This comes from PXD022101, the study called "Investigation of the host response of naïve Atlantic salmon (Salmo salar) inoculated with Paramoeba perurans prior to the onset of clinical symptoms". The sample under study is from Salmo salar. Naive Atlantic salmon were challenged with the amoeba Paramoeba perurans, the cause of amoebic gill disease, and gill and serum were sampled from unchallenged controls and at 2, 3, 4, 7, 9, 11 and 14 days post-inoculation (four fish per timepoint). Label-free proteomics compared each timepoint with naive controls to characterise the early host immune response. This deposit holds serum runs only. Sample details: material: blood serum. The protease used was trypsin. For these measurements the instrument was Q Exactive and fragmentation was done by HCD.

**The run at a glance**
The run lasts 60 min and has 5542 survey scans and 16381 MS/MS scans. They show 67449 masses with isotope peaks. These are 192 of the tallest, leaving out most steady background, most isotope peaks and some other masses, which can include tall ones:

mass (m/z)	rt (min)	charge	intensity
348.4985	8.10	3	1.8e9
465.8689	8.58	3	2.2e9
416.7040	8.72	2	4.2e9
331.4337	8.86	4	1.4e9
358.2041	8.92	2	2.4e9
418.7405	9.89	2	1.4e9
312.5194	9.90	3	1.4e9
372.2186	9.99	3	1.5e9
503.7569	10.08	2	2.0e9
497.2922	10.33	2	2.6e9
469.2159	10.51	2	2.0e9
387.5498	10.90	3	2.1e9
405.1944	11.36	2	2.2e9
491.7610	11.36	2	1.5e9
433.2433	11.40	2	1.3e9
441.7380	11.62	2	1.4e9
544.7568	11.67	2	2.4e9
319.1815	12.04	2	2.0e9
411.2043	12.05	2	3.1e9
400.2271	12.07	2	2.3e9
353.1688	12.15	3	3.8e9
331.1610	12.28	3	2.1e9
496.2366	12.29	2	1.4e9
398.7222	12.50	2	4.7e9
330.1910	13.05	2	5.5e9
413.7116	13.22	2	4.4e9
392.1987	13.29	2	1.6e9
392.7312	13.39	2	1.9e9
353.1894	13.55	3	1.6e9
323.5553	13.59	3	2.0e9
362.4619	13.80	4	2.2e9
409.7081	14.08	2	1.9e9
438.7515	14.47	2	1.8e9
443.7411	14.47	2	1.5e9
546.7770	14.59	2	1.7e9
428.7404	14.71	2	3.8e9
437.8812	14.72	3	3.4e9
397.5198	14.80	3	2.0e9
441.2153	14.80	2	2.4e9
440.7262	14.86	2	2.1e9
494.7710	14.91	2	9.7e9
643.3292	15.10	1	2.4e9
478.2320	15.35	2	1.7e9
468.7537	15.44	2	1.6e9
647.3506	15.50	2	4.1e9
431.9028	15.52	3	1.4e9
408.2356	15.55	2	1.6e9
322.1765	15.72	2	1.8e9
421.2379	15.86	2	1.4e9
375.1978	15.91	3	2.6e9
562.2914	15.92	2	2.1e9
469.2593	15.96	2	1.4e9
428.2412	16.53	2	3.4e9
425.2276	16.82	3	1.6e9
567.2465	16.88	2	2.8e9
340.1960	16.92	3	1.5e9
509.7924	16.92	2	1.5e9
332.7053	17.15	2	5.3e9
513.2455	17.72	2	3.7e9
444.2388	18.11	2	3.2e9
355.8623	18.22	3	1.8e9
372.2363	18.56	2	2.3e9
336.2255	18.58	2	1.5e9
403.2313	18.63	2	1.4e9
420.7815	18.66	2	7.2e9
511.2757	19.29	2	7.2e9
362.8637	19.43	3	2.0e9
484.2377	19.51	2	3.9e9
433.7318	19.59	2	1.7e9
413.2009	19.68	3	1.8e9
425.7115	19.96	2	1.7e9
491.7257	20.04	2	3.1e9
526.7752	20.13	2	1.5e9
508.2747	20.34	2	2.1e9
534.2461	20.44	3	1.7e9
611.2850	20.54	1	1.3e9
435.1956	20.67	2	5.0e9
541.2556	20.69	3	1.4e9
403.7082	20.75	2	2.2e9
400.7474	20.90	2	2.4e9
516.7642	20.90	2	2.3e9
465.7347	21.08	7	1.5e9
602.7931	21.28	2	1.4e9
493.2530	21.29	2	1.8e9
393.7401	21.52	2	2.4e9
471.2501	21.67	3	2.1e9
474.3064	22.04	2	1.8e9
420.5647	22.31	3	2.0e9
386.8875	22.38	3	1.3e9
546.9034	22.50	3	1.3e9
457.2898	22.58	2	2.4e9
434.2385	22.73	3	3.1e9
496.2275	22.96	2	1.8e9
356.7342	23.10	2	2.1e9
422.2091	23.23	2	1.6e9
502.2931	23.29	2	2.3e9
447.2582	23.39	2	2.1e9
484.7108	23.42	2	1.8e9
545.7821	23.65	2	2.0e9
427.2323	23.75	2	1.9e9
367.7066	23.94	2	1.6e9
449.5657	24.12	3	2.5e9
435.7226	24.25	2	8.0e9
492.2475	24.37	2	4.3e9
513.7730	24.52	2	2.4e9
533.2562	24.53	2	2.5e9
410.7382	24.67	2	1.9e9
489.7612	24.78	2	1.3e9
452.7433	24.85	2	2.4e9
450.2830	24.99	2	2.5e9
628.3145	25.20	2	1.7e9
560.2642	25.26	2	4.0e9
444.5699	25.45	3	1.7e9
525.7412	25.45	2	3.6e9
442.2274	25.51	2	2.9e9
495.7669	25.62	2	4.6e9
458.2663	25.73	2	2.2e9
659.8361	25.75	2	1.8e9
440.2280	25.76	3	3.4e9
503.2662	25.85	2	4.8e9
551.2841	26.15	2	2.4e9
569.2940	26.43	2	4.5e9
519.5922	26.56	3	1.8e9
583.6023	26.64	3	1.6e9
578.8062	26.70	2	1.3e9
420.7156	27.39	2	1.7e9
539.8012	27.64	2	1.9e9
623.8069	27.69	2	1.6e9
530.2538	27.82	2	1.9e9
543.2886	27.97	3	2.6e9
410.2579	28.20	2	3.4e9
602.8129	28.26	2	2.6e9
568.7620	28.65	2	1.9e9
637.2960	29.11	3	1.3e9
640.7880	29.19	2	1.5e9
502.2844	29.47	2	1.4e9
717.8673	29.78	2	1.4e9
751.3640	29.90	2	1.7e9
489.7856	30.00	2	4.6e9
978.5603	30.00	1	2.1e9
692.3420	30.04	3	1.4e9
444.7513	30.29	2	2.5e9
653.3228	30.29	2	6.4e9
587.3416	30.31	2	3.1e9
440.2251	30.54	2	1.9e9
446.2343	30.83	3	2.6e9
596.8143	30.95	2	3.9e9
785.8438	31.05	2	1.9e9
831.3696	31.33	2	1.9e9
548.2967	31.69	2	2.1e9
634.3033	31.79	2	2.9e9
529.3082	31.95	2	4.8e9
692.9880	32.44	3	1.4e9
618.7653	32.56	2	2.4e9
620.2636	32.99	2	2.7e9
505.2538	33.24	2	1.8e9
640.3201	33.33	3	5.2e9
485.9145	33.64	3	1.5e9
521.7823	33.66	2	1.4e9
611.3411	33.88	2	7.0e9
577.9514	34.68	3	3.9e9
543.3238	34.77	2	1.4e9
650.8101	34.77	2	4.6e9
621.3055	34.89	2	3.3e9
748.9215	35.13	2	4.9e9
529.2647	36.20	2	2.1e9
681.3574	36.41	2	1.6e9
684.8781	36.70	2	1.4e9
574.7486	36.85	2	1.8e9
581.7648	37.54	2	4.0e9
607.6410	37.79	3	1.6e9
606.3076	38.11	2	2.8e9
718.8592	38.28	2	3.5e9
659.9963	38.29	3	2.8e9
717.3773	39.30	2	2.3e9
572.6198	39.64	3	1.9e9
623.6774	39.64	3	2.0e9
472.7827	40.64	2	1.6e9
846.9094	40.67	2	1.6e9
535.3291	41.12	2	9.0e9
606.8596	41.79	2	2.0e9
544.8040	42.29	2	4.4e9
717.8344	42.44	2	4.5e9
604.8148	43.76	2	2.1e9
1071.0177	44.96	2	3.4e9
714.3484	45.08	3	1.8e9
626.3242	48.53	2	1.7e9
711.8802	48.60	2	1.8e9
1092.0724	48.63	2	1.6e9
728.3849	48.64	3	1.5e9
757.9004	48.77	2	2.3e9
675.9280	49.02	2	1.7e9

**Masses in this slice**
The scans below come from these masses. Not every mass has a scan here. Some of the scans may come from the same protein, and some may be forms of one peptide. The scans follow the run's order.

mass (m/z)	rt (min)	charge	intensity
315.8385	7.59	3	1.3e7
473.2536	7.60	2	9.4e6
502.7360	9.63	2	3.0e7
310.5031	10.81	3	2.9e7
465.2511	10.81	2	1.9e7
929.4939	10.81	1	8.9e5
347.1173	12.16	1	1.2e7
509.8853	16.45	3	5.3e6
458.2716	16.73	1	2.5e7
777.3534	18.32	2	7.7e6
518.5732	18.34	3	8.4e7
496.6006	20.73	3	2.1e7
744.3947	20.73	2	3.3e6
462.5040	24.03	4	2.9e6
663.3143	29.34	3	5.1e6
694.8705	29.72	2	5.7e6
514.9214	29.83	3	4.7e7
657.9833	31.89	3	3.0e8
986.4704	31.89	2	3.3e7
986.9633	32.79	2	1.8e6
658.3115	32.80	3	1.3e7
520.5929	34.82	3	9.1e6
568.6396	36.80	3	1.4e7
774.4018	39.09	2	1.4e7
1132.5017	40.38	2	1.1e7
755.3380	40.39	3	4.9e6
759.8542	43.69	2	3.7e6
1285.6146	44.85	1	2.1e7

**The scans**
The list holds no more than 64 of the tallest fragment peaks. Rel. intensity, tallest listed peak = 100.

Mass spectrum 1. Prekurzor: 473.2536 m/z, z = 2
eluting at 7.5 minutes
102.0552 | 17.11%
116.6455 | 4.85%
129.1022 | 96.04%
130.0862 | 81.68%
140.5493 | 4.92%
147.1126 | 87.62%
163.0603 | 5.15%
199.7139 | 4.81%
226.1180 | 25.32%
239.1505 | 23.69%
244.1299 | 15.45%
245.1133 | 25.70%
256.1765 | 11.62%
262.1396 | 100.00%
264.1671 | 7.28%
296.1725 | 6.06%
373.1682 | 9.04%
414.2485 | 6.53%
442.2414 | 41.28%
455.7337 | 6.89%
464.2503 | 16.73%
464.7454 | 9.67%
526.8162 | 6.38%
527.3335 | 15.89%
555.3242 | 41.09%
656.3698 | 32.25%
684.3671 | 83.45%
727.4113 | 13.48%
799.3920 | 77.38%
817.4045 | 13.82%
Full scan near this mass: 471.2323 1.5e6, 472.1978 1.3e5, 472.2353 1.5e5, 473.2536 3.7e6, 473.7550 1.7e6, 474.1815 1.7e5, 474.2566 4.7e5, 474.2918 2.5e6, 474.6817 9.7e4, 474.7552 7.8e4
Assigned peaks:
immonium E: 102.0552
y1-H2O: 129.1022
y1-NH3: 130.0862
y1: 147.1126
b2-NH3: 239.1505
y2-H2O: 244.1299
y2-NH3: 245.1133
b2: 256.1765
y2: 262.1396
b3-NH3: 296.1725
y3-H2O: 373.1682
a4: 414.2485
b4: 442.2414
parent-H2O^2: 464.2503
a5: 527.3335
b5: 555.3242
a6: 656.3698
b6: 684.3671
b7: 799.3920
Proposed peptide: VRGELEDK [0.98]

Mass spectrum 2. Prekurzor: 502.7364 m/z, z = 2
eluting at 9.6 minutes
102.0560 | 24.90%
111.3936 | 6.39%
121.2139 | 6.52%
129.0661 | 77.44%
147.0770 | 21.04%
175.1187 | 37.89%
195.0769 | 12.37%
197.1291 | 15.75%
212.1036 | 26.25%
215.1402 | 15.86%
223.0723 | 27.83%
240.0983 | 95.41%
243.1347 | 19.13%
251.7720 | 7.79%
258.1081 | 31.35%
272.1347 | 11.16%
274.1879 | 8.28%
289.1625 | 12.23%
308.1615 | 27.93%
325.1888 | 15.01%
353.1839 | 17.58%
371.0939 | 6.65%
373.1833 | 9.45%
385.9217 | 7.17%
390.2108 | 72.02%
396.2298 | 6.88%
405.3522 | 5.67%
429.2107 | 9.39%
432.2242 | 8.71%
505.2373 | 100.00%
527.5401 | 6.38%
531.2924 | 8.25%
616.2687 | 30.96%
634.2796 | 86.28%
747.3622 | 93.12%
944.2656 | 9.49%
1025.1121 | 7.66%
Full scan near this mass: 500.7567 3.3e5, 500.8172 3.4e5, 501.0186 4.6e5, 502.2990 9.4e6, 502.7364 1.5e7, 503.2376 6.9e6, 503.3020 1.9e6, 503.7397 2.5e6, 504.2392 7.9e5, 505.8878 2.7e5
Assigned peaks:
a1: 102.0560
y1: 175.1187
LE-CO internal: 215.1402
b2-H2O: 240.0983
LE internal: 243.1347
b2: 258.1081
y2-NH3: 272.1347
y2: 289.1625
b3-H2O: 353.1839
y3-NH3: 373.1833
y3: 390.2108
y7-H2O^2: 429.2107
y4: 505.2373
y5-H2O: 616.2687
y5: 634.2796
y6: 747.3622
Proposed peptide: EQLEDTNR [0.99]

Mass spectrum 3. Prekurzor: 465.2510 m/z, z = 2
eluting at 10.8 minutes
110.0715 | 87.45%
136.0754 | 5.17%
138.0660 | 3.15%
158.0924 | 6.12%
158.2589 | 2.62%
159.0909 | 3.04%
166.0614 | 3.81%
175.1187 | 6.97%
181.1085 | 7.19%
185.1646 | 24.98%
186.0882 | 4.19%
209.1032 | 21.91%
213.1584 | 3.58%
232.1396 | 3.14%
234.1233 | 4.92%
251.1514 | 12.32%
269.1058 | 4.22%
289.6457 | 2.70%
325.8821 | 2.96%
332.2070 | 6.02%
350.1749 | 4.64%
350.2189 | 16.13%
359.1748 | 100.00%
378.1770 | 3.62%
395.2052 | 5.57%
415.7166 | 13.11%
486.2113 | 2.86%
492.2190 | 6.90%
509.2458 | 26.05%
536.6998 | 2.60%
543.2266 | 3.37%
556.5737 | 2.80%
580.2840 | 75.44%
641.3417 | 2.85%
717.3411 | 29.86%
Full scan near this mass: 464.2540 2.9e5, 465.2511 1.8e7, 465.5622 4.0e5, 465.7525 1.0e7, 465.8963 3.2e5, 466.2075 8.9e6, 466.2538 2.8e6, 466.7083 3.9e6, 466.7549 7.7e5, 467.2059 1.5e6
Assigned peaks:
immonium H: 110.0715
immonium Y: 136.0754
y1-NH3: 158.0924
y1: 175.1187
HA-CO internal: 181.1085
a2: 185.1646
AN internal: 186.0882
HA internal: 209.1032
b2: 213.1584
y2: 232.1396
LH internal: 251.1514
b3-H2O: 332.2070
b3: 350.2189
y6^2: 359.1748
y3-NH3: 378.1770
y3: 395.2052
y7^2: 415.7166
HANY internal: 486.2113
y4-NH3: 492.2190
y4: 509.2458
y5: 580.2840
y6: 717.3411
Proposed peptide: VLHANYGR [0.99]

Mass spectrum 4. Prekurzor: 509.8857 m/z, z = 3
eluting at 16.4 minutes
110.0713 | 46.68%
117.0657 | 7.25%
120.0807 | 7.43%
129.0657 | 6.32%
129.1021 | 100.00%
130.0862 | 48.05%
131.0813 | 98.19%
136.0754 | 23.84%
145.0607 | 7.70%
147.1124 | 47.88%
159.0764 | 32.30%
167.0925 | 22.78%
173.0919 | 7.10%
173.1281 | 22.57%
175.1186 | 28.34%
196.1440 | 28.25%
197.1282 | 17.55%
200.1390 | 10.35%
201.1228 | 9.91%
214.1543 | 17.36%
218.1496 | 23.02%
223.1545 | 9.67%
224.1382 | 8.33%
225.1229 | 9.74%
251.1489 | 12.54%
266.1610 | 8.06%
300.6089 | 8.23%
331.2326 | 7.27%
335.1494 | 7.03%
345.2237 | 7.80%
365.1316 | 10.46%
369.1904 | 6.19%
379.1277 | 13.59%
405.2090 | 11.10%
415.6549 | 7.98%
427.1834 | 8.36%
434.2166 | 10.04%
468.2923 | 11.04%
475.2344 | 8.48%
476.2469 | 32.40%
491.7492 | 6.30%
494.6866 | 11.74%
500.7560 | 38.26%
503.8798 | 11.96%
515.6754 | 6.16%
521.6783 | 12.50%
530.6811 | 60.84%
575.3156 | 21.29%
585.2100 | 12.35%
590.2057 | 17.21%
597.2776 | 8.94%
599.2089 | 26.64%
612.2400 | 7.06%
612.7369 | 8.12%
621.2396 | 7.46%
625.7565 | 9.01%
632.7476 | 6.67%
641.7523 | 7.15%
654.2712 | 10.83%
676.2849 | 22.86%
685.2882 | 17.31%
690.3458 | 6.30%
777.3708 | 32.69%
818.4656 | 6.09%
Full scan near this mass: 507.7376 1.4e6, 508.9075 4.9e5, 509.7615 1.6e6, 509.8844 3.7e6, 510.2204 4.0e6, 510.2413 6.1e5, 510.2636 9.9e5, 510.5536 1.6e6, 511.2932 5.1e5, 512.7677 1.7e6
Assigned peaks:
immonium H: 110.0713
y1-H2O: 129.1021
y1-NH3: 130.0862
a2: 131.0813
y1: 147.1124
b2: 159.0764
y2-H2O: 200.1390
y2-NH3: 201.1228
y2: 218.1496
y3: 331.2326
y4: 468.2923
parent-H2O^3: 503.8798
b11-H2O^2: 590.2057
b11^2: 599.2089
y11-H2O^2: 625.7565
y12-H2O^2: 676.2849
y12^2: 685.2882
Proposed peptide: SATC[+57.0215]GLETSDHIAK with a calcium ion in place of two protons (+37.947 Da) (unlocalised) [0.40]

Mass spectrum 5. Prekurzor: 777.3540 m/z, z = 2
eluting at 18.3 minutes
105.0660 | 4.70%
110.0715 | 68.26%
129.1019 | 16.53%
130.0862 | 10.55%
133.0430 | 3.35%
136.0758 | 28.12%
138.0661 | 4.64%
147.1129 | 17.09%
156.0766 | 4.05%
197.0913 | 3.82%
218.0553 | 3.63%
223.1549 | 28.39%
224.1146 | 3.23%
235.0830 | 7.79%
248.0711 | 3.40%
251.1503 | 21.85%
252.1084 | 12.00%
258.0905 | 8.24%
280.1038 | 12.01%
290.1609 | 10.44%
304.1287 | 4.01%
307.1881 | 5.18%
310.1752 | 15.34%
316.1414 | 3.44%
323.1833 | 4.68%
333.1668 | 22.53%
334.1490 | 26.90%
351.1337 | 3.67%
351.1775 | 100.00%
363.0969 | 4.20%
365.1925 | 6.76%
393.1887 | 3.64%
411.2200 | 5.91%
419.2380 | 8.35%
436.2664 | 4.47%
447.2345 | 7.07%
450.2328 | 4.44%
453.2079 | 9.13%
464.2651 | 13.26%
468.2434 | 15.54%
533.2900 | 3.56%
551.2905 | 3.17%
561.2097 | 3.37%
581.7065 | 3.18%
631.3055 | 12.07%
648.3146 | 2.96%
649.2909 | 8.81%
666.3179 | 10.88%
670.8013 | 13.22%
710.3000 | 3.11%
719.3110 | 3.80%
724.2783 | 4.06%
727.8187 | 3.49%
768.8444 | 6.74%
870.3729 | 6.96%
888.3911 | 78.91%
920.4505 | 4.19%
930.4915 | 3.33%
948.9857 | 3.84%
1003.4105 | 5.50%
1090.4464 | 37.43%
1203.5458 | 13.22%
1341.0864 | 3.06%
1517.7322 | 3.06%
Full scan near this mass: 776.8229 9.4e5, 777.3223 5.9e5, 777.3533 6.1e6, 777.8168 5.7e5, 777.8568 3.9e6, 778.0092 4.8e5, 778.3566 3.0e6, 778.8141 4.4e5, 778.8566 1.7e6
Assigned peaks:
immonium H: 110.0715
y1-H2O: 129.1019
y1-NH3: 130.0862
immonium C(cam): 133.0430
immonium Y: 136.0758
y1: 147.1129
b2-NH3: 197.0913
HI-CO internal: 223.1549
NH-CO internal: 224.1146
HI internal: 251.1503
NH internal: 252.1084
PC[+57.0215] internal: 258.0905
y2: 310.1752
a3: 323.1833
b3-H2O: 333.1668
b3-NH3: 334.1490
b3: 351.1775
NHI internal: 365.1925
y3: 411.2200
a4: 436.2664
b4-NH3: 447.2345
y4-H2O: 450.2328
b8-H2O^2: 453.2079
b4: 464.2651
y4: 468.2434
b5-H2O: 533.2900
b5: 551.2905
y5: 631.3055
b6-H2O: 648.3146
b6-NH3: 649.2909
b6: 666.3179
y11^2: 670.8013
y12-NH3^2: 719.3110
y12^2: 727.8187
parent-NH3^2: 768.8444
y7-H2O: 870.3729
y7: 888.3911
y8: 1003.4105
y9: 1090.4464
y10: 1203.5458
Proposed peptide: VNHISDPC[+57.0215]YGTYK [0.99]

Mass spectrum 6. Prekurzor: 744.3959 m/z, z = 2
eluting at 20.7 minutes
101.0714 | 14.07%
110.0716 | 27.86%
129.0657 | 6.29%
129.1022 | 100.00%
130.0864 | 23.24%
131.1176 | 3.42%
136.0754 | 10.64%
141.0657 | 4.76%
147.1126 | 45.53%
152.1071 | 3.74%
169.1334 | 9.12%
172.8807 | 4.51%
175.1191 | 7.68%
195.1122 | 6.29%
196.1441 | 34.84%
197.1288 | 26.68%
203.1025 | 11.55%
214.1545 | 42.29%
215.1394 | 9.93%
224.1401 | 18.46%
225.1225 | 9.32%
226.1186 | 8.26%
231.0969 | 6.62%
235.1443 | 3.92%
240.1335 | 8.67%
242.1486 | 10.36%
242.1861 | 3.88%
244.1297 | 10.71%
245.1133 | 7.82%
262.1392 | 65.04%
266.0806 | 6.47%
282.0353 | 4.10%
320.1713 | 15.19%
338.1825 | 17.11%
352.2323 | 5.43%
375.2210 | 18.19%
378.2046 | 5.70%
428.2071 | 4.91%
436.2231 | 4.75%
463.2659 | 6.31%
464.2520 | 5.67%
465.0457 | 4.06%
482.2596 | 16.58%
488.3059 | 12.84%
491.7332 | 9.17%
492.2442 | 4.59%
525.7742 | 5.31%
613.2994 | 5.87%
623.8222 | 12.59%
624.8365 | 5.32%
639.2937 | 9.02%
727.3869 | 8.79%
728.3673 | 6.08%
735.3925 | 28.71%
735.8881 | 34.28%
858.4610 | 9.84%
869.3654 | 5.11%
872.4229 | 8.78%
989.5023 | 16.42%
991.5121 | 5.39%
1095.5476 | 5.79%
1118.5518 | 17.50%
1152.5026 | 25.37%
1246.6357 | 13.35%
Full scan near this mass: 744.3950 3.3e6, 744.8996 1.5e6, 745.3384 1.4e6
Assigned peaks:
a1: 101.0714
y1-H2O: 129.1022
y1-NH3: 130.0864
y1: 147.1126
a2: 214.1545
b2-H2O: 224.1401
b2-NH3: 225.1225
b2: 242.1486
LK internal: 242.1861
y2-H2O: 244.1297
y2-NH3: 245.1133
y2: 262.1392
b3-H2O: 352.2323
y3: 375.2210
b7-NH3^2: 428.2071
b4-NH3: 482.2596
y4: 488.3059
b8-H2O^2: 491.7332
b5-NH3: 613.2994
y10^2: 623.8222
y6-NH3: 727.3869
parent-H2O^2: 735.3925
parent-NH3^2: 735.8881
y7: 858.4610
b7: 872.4229
y8: 989.5023
b9-H2O: 1095.5476
y9: 1118.5518
y10: 1246.6357
Proposed peptide: QLKEMNQQLIDK [0.99]

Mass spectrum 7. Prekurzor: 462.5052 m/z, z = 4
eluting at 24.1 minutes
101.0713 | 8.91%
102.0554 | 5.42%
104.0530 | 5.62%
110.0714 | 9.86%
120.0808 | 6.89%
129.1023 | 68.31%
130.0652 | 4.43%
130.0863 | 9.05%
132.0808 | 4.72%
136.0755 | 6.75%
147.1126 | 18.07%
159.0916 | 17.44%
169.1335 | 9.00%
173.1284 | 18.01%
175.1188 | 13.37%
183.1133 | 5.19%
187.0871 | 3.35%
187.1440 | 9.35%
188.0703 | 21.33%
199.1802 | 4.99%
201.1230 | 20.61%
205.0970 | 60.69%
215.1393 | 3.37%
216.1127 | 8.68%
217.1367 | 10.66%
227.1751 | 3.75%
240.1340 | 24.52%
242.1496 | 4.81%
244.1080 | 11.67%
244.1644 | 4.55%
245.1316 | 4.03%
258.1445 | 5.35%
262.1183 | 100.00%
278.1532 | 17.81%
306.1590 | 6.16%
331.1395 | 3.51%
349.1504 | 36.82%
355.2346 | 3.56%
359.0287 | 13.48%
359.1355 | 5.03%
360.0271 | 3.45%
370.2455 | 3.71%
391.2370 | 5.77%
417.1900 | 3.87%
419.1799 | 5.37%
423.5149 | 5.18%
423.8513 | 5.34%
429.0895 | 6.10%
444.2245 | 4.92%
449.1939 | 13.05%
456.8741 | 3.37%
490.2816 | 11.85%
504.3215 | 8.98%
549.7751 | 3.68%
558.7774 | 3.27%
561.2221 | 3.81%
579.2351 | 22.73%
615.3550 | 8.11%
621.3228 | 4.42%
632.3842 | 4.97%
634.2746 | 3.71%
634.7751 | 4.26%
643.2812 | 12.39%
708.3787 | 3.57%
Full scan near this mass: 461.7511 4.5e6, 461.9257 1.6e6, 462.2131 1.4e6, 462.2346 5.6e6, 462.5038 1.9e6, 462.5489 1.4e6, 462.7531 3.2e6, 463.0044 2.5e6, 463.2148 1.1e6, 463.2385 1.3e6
Assigned peaks:
immonium Q: 101.0713
immonium E: 102.0554
immonium M: 104.0530
b2-H2O^2: 120.0808
y1-H2O: 129.1023
y1-NH3: 130.0863
y1: 147.1126
b2-NH3: 240.1340
y2: 278.1532
b3: 370.2455
y3: 391.2370
y4: 504.3215
b10-H2O^2: 549.7751
b10^2: 558.7774
y5-NH3: 615.3550
y5: 632.3842
Proposed peptide: KQLKGEDETSVQLIMK [0.90]

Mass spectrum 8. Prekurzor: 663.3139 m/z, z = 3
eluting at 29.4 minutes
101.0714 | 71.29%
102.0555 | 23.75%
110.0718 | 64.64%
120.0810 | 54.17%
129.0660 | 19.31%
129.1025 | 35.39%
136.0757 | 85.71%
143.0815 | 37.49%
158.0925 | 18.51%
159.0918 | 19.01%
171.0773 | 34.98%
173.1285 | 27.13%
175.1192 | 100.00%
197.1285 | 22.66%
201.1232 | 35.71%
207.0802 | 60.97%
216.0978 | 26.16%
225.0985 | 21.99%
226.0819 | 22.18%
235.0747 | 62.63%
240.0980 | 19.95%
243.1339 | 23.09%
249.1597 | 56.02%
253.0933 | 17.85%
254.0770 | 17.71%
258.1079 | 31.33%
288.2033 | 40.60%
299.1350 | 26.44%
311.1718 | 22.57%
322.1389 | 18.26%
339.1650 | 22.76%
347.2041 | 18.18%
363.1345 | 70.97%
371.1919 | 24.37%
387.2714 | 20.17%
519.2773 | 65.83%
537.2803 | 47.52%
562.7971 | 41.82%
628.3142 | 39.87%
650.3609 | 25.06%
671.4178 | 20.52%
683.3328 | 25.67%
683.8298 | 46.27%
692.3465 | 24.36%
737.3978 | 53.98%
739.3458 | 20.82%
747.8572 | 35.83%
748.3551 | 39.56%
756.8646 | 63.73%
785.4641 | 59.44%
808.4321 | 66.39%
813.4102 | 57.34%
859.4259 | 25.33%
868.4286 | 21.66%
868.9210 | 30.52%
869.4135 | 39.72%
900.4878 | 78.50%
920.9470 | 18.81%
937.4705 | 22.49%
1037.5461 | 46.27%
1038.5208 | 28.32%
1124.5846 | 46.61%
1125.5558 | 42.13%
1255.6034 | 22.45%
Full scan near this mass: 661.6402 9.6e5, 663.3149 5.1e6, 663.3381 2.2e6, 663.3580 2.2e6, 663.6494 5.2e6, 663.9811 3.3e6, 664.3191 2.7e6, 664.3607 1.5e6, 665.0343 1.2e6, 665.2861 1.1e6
Assigned peaks:
immonium Q: 101.0714
immonium E: 102.0555
immonium H: 110.0718
y1-NH3: 158.0925
b2-CH4SO: 171.0773
y1: 175.1192
a2: 207.0802
SQ internal: 216.0978
SH internal: 225.0985
b2: 235.0747
EQ-H2O internal: 240.0980
LE internal: 243.1339
HD internal: 253.0933
EQ internal: 258.1079
y2: 288.2033
b3-CH4SO: 299.1350
b3: 363.1345
QLE internal: 371.1919
y3: 387.2714
y9^2: 519.2773
y10^2: 562.7971
y11^2: 628.3142
y6: 671.4178
y12-H2O^2: 683.3328
y12-NH3^2: 683.8298
y12^2: 692.3465
y13-H2O^2: 747.8572
y13-NH3^2: 748.3551
y13^2: 756.8646
y7: 785.4641
y14^2: 813.4102
y15-H2O^2: 868.4286
y15-NH3^2: 868.9210
y8: 900.4878
y16^2: 920.9470
y9: 1037.5461
y10: 1124.5846
y11: 1255.6034
Proposed peptide: M[+15.9949]SQLEQMSHDNGNLVLR [0.99]

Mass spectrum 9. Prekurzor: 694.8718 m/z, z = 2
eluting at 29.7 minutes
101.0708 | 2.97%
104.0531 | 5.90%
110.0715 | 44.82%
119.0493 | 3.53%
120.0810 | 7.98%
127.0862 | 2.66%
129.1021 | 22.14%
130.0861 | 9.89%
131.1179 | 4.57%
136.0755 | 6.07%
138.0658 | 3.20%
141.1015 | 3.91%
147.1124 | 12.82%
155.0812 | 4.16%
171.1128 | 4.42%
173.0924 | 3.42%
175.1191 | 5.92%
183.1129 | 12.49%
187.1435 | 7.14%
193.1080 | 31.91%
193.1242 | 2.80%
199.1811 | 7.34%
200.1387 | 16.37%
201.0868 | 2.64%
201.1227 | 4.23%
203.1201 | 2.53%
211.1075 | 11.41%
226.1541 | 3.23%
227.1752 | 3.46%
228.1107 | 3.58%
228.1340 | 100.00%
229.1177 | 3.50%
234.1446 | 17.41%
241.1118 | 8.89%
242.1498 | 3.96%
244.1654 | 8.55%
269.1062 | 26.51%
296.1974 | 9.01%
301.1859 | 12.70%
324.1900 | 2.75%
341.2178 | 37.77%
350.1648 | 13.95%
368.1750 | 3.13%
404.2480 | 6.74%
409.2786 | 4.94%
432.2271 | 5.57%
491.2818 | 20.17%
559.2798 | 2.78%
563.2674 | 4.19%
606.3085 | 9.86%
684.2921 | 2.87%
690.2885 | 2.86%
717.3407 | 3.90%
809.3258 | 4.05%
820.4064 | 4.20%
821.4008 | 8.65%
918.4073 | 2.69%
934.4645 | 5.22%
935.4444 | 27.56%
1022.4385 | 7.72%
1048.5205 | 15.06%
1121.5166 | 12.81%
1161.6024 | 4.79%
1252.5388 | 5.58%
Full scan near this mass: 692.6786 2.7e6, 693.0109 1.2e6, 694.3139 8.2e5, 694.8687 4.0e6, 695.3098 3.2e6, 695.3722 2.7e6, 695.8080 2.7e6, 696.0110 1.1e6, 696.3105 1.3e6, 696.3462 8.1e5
Assigned peaks:
immonium Q: 101.0708
y1-H2O: 129.1021
y1-NH3: 130.0861
y1: 147.1124
GI internal: 171.1128
IS-H2O internal: 183.1129
LL-CO internal: 199.1811
a2: 200.1387
IS internal: 201.1227
b2-NH3: 211.1075
LL internal: 227.1752
b2: 228.1340
y2: 234.1446
b3-NH3: 324.1900
b3: 341.2178
y4: 404.2480
y5: 491.2818
y6: 606.3085
y7-NH3: 717.3407
y8: 821.4008
y9-NH3: 918.4073
y9: 935.4444
y10: 1048.5205
y11: 1161.6024
Proposed peptide: INLLNSQN[+0.9840]SGISK [0.99]

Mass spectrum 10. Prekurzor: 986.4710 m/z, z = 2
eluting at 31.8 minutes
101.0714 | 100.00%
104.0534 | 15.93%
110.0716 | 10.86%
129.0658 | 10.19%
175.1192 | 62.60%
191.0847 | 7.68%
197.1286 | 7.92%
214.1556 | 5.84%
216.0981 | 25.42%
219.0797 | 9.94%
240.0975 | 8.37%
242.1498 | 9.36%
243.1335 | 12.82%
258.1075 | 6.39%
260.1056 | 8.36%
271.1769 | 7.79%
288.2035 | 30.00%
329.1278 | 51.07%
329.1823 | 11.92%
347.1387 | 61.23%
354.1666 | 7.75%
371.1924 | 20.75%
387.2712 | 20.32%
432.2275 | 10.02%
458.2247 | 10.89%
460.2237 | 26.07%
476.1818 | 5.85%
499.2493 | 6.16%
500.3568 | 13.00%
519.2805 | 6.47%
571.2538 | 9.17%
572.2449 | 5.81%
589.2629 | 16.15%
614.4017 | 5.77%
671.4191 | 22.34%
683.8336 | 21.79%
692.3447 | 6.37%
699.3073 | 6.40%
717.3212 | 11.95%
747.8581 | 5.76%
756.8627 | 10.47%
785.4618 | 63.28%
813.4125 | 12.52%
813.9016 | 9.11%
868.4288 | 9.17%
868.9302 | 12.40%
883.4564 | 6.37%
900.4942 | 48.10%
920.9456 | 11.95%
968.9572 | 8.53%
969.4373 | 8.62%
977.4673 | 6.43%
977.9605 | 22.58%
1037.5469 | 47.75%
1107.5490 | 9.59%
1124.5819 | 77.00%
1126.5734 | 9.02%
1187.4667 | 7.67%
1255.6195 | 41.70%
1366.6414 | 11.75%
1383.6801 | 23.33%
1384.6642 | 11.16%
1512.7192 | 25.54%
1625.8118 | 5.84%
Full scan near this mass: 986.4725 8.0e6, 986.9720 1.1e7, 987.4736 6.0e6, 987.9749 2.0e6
Relative to scan 8, the neutral mass is about 15.99 Da lighter. The peaks in common include scan 8's y9, y9^2, y10, y11, y12^2, y13^2, y14^2 and y16^2. Shifted by that mass: scan 8's b2 to 219.0797, b3 to 347.1387.
Assigned peaks:
immonium Q: 101.0714
immonium M: 104.0534
immonium H: 110.0716
y1: 175.1192
a2: 191.0847
QL-CO internal: 214.1556
SQ internal: 216.0981
b2: 219.0797
EQ-H2O internal: 240.0975
QL internal: 242.1498
LE internal: 243.1335
EQ internal: 258.1075
QM internal: 260.1056
y2-NH3: 271.1769
y2: 288.2035
b3-H2O: 329.1278
SQL internal: 329.1823
b3: 347.1387
QLE internal: 371.1924
y3: 387.2712
a4: 432.2275
SQLE internal: 458.2247
b4: 460.2237
EQMS internal: 476.1818
QLEQ internal: 499.2493
y4: 500.3568
y9^2: 519.2805
b5-H2O: 571.2538
b5-NH3: 572.2449
b5: 589.2629
y5: 614.4017
y6: 671.4191
y12-NH3^2: 683.8336
y12^2: 692.3447
b6-H2O: 699.3073
b6: 717.3212
y13-H2O^2: 747.8581
y13^2: 756.8627
y7: 785.4618
y14^2: 813.4125
y15-H2O^2: 868.4288
y15-NH3^2: 868.9302
y8-NH3: 883.4564
y8: 900.4942
y16^2: 920.9456
parent-H2O^2: 977.4673
parent-NH3^2: 977.9605
y9: 1037.5469
y10-NH3: 1107.5490
y10: 1124.5819
b10: 1187.4667
y11: 1255.6195
y12-NH3: 1366.6414
y12: 1383.6801
y13: 1512.7192
y14: 1625.8118
Proposed peptide: MSQLEQMSHDNGNLVLR [0.99]

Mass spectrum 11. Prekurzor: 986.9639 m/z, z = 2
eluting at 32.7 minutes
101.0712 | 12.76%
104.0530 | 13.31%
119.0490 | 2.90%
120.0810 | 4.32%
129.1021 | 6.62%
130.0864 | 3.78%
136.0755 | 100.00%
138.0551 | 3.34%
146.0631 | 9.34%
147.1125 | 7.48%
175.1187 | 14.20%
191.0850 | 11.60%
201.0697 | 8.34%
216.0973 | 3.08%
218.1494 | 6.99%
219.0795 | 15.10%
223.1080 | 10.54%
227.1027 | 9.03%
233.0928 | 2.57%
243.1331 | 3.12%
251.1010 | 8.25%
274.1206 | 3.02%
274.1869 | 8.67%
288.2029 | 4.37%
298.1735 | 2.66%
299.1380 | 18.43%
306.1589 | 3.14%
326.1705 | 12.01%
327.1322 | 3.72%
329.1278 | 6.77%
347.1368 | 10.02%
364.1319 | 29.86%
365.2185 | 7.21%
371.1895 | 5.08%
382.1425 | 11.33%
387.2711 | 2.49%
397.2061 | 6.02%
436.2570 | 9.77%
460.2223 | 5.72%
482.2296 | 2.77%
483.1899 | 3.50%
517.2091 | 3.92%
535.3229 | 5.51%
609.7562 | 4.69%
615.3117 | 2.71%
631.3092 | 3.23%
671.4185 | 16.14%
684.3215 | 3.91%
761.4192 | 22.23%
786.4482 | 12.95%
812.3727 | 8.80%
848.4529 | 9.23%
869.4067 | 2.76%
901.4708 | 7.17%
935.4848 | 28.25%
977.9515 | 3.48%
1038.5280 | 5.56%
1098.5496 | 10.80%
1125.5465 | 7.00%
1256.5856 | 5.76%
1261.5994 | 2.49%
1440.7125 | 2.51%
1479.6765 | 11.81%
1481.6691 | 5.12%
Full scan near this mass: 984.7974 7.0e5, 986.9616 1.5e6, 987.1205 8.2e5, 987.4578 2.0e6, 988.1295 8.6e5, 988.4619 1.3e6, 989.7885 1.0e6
Compared with scan 10, the neutral mass is about 0.99 Da heavier. The peaks in common include scan 10's b2, b3, b4, y1, y2, y3 and y6. Moved by the same mass: that scan's y7 to 786.4482, y8 to 901.4708, y9 to 1038.5280.
Assigned peaks:
immonium Q: 101.0712
immonium M: 104.0530
y1: 175.1187
a2: 191.0850
b2-H2O: 201.0697
b2: 219.0795
y2: 288.2029
b3-H2O: 329.1278
b3: 347.1368
QLE internal: 371.1895
y3: 387.2711
b4: 460.2223
y6: 671.4185
y12-NH3^2: 684.3215
y7: 786.4482
y15-NH3^2: 869.4067
y8: 901.4708
parent-H2O^2: 977.9515
y9: 1038.5280
Proposed peptide: MSQLEQMSHDN[+0.9840]GNLVLR [0.99]

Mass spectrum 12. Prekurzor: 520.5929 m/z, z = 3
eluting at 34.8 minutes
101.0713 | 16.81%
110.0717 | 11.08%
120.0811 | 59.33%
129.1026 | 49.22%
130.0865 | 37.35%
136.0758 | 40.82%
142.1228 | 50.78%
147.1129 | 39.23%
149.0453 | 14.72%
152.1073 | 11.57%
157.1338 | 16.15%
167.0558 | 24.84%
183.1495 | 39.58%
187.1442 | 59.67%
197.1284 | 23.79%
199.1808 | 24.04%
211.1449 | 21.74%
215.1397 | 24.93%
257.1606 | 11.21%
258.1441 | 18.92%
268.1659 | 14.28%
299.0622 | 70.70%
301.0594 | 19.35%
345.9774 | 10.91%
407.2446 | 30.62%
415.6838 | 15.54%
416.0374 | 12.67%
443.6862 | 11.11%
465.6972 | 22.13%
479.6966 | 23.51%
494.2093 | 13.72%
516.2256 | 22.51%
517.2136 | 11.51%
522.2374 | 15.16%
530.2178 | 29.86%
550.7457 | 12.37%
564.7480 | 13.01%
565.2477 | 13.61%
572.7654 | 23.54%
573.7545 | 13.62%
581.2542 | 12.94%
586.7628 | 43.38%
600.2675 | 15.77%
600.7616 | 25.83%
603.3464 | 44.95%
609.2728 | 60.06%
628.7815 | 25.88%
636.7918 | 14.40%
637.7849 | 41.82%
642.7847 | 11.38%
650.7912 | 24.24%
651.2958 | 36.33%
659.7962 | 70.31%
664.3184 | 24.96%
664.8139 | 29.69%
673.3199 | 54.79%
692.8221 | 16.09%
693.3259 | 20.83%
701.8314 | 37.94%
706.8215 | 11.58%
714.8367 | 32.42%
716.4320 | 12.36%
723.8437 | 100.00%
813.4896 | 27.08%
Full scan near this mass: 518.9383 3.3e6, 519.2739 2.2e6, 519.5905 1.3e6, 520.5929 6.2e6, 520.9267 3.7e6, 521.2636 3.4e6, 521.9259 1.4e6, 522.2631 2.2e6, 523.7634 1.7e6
Assigned peaks:
immonium Q: 101.0713
y1-H2O: 129.1026
y1-NH3: 130.0865
immonium Y: 136.0758
y1: 147.1129
a2: 187.1442
b2-H2O: 197.1284
b2: 215.1397
y2-H2O: 257.1606
y2-NH3: 258.1441
b3-H2O: 268.1659
y9^2: 581.2542
y11-H2O^2: 664.3184
y11-H2O^2 iso1: 664.8139
y11^2: 673.3199
y12-H2O^2: 714.8367
y12^2: 723.8437
Proposed peptide: ITALTYEVNELQK with a calcium ion in place of two protons (+37.947 Da); the site is not settled [0.40]

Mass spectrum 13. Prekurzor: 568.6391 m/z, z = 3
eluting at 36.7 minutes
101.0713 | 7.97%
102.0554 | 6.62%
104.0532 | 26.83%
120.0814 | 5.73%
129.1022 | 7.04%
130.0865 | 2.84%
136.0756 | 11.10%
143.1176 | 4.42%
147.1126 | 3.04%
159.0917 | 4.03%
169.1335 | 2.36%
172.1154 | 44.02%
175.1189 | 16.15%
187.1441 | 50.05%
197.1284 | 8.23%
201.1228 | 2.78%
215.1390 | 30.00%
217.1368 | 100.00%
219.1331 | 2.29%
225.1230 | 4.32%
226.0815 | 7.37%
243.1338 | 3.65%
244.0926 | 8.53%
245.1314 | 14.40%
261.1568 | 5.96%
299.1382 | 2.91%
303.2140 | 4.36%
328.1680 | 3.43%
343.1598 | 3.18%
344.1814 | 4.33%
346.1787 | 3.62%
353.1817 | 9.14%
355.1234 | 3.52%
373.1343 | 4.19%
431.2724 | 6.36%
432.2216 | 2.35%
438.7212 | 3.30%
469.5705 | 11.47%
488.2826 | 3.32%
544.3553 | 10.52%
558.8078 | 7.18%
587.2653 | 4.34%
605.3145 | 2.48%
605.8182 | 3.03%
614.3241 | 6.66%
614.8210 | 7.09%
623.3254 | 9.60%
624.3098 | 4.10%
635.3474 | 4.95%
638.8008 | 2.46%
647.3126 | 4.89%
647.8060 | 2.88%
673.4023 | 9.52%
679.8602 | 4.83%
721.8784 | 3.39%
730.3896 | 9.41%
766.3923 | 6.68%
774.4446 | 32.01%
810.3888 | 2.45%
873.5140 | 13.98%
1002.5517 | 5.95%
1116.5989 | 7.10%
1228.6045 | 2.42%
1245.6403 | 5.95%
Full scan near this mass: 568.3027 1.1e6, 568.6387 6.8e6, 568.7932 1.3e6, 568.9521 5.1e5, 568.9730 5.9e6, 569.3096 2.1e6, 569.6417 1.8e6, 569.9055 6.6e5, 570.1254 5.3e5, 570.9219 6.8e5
Assigned peaks:
immonium Q: 101.0713
immonium E: 102.0554
immonium M: 104.0532
y1: 175.1189
IT-CO internal: 187.1441
IT-H2O internal: 197.1284
VT internal: 201.1228
IT internal: 215.1390
a2: 217.1368
LE-H2O internal: 225.1230
EN-H2O internal: 226.0815
LE internal: 243.1338
EN internal: 244.0926
b2: 245.1314
y2: 303.2140
b3-H2O: 328.1680
NEV internal: 343.1598
TLE internal: 344.1814
b3: 346.1787
ENE-H2O internal: 355.1234
ENE internal: 373.1343
y3: 431.2724
y4: 544.3553
y9^2: 558.8078
y10-H2O^2: 614.3241
y10-H2O^2 iso1: 614.8210
y10^2: 623.3254
y5: 673.4023
y11^2: 679.8602
y12-NH3^2: 721.8784
y12^2: 730.3896
y6: 774.4446
y7: 873.5140
y8: 1002.5517
y9: 1116.5989
y10-NH3: 1228.6045
y10: 1245.6403
Proposed peptide: MITLENEVTELQKR [0.99]

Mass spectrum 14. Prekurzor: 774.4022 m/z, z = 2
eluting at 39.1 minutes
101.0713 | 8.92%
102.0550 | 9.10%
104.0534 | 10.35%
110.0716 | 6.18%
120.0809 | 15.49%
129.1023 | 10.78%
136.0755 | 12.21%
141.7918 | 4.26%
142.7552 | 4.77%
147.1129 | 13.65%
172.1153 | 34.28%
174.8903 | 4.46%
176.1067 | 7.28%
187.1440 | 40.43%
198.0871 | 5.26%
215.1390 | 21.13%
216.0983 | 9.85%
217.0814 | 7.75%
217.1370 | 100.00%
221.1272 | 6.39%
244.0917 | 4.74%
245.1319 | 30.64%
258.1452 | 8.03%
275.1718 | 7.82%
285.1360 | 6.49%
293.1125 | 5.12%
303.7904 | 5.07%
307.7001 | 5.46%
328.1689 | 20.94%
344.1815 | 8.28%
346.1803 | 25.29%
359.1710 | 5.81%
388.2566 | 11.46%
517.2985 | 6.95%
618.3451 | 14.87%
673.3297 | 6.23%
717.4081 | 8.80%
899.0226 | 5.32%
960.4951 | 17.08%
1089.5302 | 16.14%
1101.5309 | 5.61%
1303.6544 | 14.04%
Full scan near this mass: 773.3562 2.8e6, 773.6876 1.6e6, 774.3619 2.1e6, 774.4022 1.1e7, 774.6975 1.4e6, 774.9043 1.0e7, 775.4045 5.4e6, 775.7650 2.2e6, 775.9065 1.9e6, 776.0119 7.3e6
Against scan 13, the neutral mass is about 156.11 Da lighter. The peaks in common include that scan's b2 and b3. Moved by the same mass: scan 13's y2 to 147.1129 (y1 here), y3 to 275.1718 (y2 here), y4 to 388.2566 (y3 here), y5 to 517.2985 (y4 here), y6 to 618.3451 (y5 here).
Assigned peaks:
immonium Q: 101.0713
immonium E: 102.0550
immonium M: 104.0534
y1-H2O: 129.1023
y1: 147.1129
IT-CO internal: 187.1440
IT internal: 215.1390
EN-CO internal: 216.0983
a2: 217.1370
EN internal: 244.0917
b2: 245.1319
y2-NH3: 258.1452
y2: 275.1718
b3-H2O: 328.1689
TLE internal: 344.1815
b3: 346.1803
y3: 388.2566
y4: 517.2985
y5: 618.3451
y6: 717.4081
y8: 960.4951
y9: 1089.5302
Proposed peptide: MITLENEVTELQK [0.99]

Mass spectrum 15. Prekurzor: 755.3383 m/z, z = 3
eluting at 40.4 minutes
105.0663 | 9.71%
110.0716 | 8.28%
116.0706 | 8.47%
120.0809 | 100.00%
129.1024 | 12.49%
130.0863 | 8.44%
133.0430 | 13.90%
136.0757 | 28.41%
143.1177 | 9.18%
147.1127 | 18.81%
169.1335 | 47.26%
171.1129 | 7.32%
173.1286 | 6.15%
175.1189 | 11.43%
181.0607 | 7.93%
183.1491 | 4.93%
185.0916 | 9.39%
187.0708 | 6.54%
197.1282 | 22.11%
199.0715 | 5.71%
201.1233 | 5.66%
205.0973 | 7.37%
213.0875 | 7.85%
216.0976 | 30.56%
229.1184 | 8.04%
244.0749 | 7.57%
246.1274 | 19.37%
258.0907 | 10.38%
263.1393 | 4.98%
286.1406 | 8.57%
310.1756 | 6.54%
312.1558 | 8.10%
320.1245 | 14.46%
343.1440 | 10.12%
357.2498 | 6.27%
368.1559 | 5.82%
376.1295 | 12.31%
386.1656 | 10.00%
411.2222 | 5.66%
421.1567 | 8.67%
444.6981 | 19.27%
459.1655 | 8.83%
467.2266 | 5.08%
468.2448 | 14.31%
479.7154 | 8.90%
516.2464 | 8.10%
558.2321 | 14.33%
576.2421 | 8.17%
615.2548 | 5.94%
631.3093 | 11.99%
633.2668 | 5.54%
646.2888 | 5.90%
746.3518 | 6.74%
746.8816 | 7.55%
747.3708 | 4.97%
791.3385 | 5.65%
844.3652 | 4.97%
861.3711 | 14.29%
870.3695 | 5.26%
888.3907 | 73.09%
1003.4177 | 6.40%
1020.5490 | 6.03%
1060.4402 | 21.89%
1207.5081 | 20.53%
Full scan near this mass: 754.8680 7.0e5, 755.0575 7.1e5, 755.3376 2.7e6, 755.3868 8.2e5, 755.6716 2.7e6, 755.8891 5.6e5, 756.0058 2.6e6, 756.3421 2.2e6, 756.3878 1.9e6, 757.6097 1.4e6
Assigned peaks:
immonium F: 120.0809
y1-H2O: 129.1024
y1-NH3: 130.0863
immonium C(cam): 133.0430
immonium Y: 136.0757
GL-CO internal: 143.1177
y1: 147.1127
PV-CO internal: 169.1335
GL internal: 171.1129
TV-CO internal: 173.1286
DP-CO internal: 185.0916
PV internal: 197.1282
b2-NH3: 199.0715
TV internal: 201.1233
FG internal: 205.0973
DP internal: 213.0875
b2: 216.0976
LD internal: 229.1184
PC[+57.0215] internal: 258.0907
GLD internal: 286.1406
y2: 310.1756
DPV internal: 312.1558
FGD internal: 320.1245
b3: 376.1295
y3: 411.2222
PC[+57.0215]Y internal: 421.1567
y7^2: 444.6981
b4-H2O: 459.1655
y4: 468.2448
PVFGD internal: 516.2464
b5-H2O: 558.2321
b5: 576.2421
b6-H2O: 615.2548
y5: 631.3093
b6: 633.2668
b7: 746.3518
y6: 791.3385
b8: 861.3711
y7: 888.3907
y8: 1003.4177
y9: 1060.4402
y10: 1207.5081
Proposed peptide: SQC[+57.0215]TVGLDPVFGDPC[+57.0215]YGTYK [0.99]

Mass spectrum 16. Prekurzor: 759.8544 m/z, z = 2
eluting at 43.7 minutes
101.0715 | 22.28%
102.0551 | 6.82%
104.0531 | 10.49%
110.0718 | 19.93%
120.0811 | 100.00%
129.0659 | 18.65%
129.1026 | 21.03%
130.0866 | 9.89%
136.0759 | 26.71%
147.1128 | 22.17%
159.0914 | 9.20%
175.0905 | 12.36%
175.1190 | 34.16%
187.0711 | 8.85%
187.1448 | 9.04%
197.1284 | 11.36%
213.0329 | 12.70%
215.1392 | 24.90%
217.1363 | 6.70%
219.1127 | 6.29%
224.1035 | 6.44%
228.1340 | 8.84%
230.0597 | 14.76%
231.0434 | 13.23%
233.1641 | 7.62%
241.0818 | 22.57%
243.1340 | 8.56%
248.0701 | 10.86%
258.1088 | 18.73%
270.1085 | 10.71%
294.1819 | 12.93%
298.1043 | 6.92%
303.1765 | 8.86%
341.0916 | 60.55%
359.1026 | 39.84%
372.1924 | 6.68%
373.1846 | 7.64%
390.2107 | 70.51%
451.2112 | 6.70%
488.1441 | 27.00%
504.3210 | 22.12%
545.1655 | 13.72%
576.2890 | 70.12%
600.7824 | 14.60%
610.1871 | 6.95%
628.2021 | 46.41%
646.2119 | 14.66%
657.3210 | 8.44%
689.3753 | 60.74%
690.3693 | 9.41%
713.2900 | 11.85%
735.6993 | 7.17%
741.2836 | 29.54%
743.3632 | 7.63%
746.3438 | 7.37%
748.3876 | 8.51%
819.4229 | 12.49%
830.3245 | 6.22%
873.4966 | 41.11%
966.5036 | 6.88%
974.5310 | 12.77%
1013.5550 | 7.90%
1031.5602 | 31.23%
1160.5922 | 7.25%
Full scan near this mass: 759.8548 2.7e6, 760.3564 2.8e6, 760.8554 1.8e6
Assigned peaks:
immonium Q: 101.0715
immonium E: 102.0551
immonium W: 159.0914
y1: 175.1190
EG internal: 187.0711
TL-CO internal: 187.1448
TL-H2O internal: 197.1284
b2-H2O: 213.0329
TL internal: 215.1392
b2: 231.0434
QE internal: 258.1088
y2: 303.1765
b3-H2O: 341.0916
b3: 359.1026
y3-H2O: 372.1924
y3-NH3: 373.1846
y3: 390.2107
b4: 488.1441
b5: 545.1655
y4: 576.2890
b6-H2O: 628.2021
b6: 646.2119
y5: 689.3753
b7-H2O: 741.2836
b8: 830.3245
y7: 873.4966
y8: 974.5310
y9-H2O: 1013.5550
y9: 1031.5602
y10: 1160.5922
Proposed peptide: C[+39.9949]SQEGTLALWSQR [0.75]

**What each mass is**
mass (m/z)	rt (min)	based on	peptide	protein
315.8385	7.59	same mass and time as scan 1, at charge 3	VRGELEDK	Leucine-rich repeat-containing protein DDB_G0290503 isoform X1 (A0ABM3CUI0)
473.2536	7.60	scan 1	VRGELEDK	Leucine-rich repeat-containing protein DDB_G0290503 isoform X1 (A0ABM3CUI0)
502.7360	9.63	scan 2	EQLEDTNR	Leucine-rich repeat-containing protein DDB_G0290503 isoform X1 (A0ABM3CUI0)
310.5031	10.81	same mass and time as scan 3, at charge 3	VLHANYGR	L-rhamnose-binding lectin CSL1 isoform X1 (A0A1S3SC33)
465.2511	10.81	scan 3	VLHANYGR	L-rhamnose-binding lectin CSL1 isoform X1 (A0A1S3SC33)
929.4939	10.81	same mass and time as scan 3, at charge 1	VLHANYGR	L-rhamnose-binding lectin CSL1 isoform X1 (A0A1S3SC33)
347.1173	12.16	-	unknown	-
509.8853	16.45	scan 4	SATC[+57.0215]GLETSDHIAK plus a calcium ion in place of two protons (+37.947 Da), site not determined (only a guess)	Leucine-rich repeat-containing protein DDB_G0290503 isoform X1 (A0ABM3CUI0), if the peptide is right
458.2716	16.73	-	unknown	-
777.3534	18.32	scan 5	VNHISDPC[+57.0215]YGTYK	L-rhamnose-binding lectin CSL1 isoform X1 (A0A1S3SC33)
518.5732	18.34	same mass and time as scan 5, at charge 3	VNHISDPC[+57.0215]YGTYK	L-rhamnose-binding lectin CSL1 isoform X1 (A0A1S3SC33)
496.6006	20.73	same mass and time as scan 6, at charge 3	QLKEMNQQLIDK	Leucine-rich repeat-containing protein DDB_G0290503 isoform X1 (A0ABM3CUI0)
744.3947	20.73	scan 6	QLKEMNQQLIDK	Leucine-rich repeat-containing protein DDB_G0290503 isoform X1 (A0ABM3CUI0)
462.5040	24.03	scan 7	KQLKGEDETSVQLIMK	Leucine-rich repeat-containing protein DDB_G0290503 isoform X1 (A0ABM3CUI0)
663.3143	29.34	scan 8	M[+15.9949]SQLEQMSHDNGNLVLR	Leucine-rich repeat-containing protein DDB_G0290503 isoform X1 (A0ABM3CUI0)
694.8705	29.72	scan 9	INLLNSQN[+0.9840]SGISK	Leucine-rich repeat-containing protein DDB_G0290503 isoform X1 (A0ABM3CUI0)
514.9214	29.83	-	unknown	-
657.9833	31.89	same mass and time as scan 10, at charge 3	MSQLEQMSHDNGNLVLR	Leucine-rich repeat-containing protein DDB_G0290503 isoform X1 (A0ABM3CUI0)
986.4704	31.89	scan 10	MSQLEQMSHDNGNLVLR	Leucine-rich repeat-containing protein DDB_G0290503 isoform X1 (A0ABM3CUI0)
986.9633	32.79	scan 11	MSQLEQMSHDN[+0.9840]GNLVLR	Leucine-rich repeat-containing protein DDB_G0290503 isoform X1 (A0ABM3CUI0)
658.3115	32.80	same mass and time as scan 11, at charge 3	MSQLEQMSHDN[+0.9840]GNLVLR	Leucine-rich repeat-containing protein DDB_G0290503 isoform X1 (A0ABM3CUI0)
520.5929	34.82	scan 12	ITALTYEVNELQK and a calcium ion in place of two protons (+37.947 Da), position not fixed by the fragments (only a guess)	Leucine-rich repeat-containing protein DDB_G0290503 isoform X1 (A0ABM3CUI0), if the peptide is right
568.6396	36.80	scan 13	MITLENEVTELQKR	Leucine-rich repeat-containing protein DDB_G0290503 isoform X1 (A0ABM3CUI0)
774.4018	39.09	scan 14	MITLENEVTELQK	Leucine-rich repeat-containing protein DDB_G0290503 isoform X1 (A0ABM3CUI0)
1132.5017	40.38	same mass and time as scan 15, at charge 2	SQC[+57.0215]TVGLDPVFGDPC[+57.0215]YGTYK	L-rhamnose-binding lectin CSL1 isoform X1 (A0A1S3SC33)
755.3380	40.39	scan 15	SQC[+57.0215]TVGLDPVFGDPC[+57.0215]YGTYK	L-rhamnose-binding lectin CSL1 isoform X1 (A0A1S3SC33)
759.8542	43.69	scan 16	C[+39.9949]SQEGTLALWSQR (uncertain)	L-rhamnose-binding lectin CSL1 isoform X1 (A0A1S3SC33), if the peptide is right
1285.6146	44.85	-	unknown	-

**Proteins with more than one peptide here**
- Scans 1, 2, 6, 7, 8, 9, 10, 11, 13 and 14: 8 peptides of Leucine-rich repeat-containing protein DDB_G0290503 isoform X1 (LOC106569441, A0ABM3CUI0). These scans cover residues 90-97, 149-165, 276-289, 307-318, 379-394 and 465-485 of its 2322 residues. Scans 4 and 12 may belong here too.
- Scans 3, 5 and 15: 3 peptides of L-rhamnose-binding lectin CSL1 isoform X1 (LOC106608489, A0A1S3SC33). These scans cover residues 204-216, 249-256 and 291-310 of its 325 residues. Scan 16 may belong here too.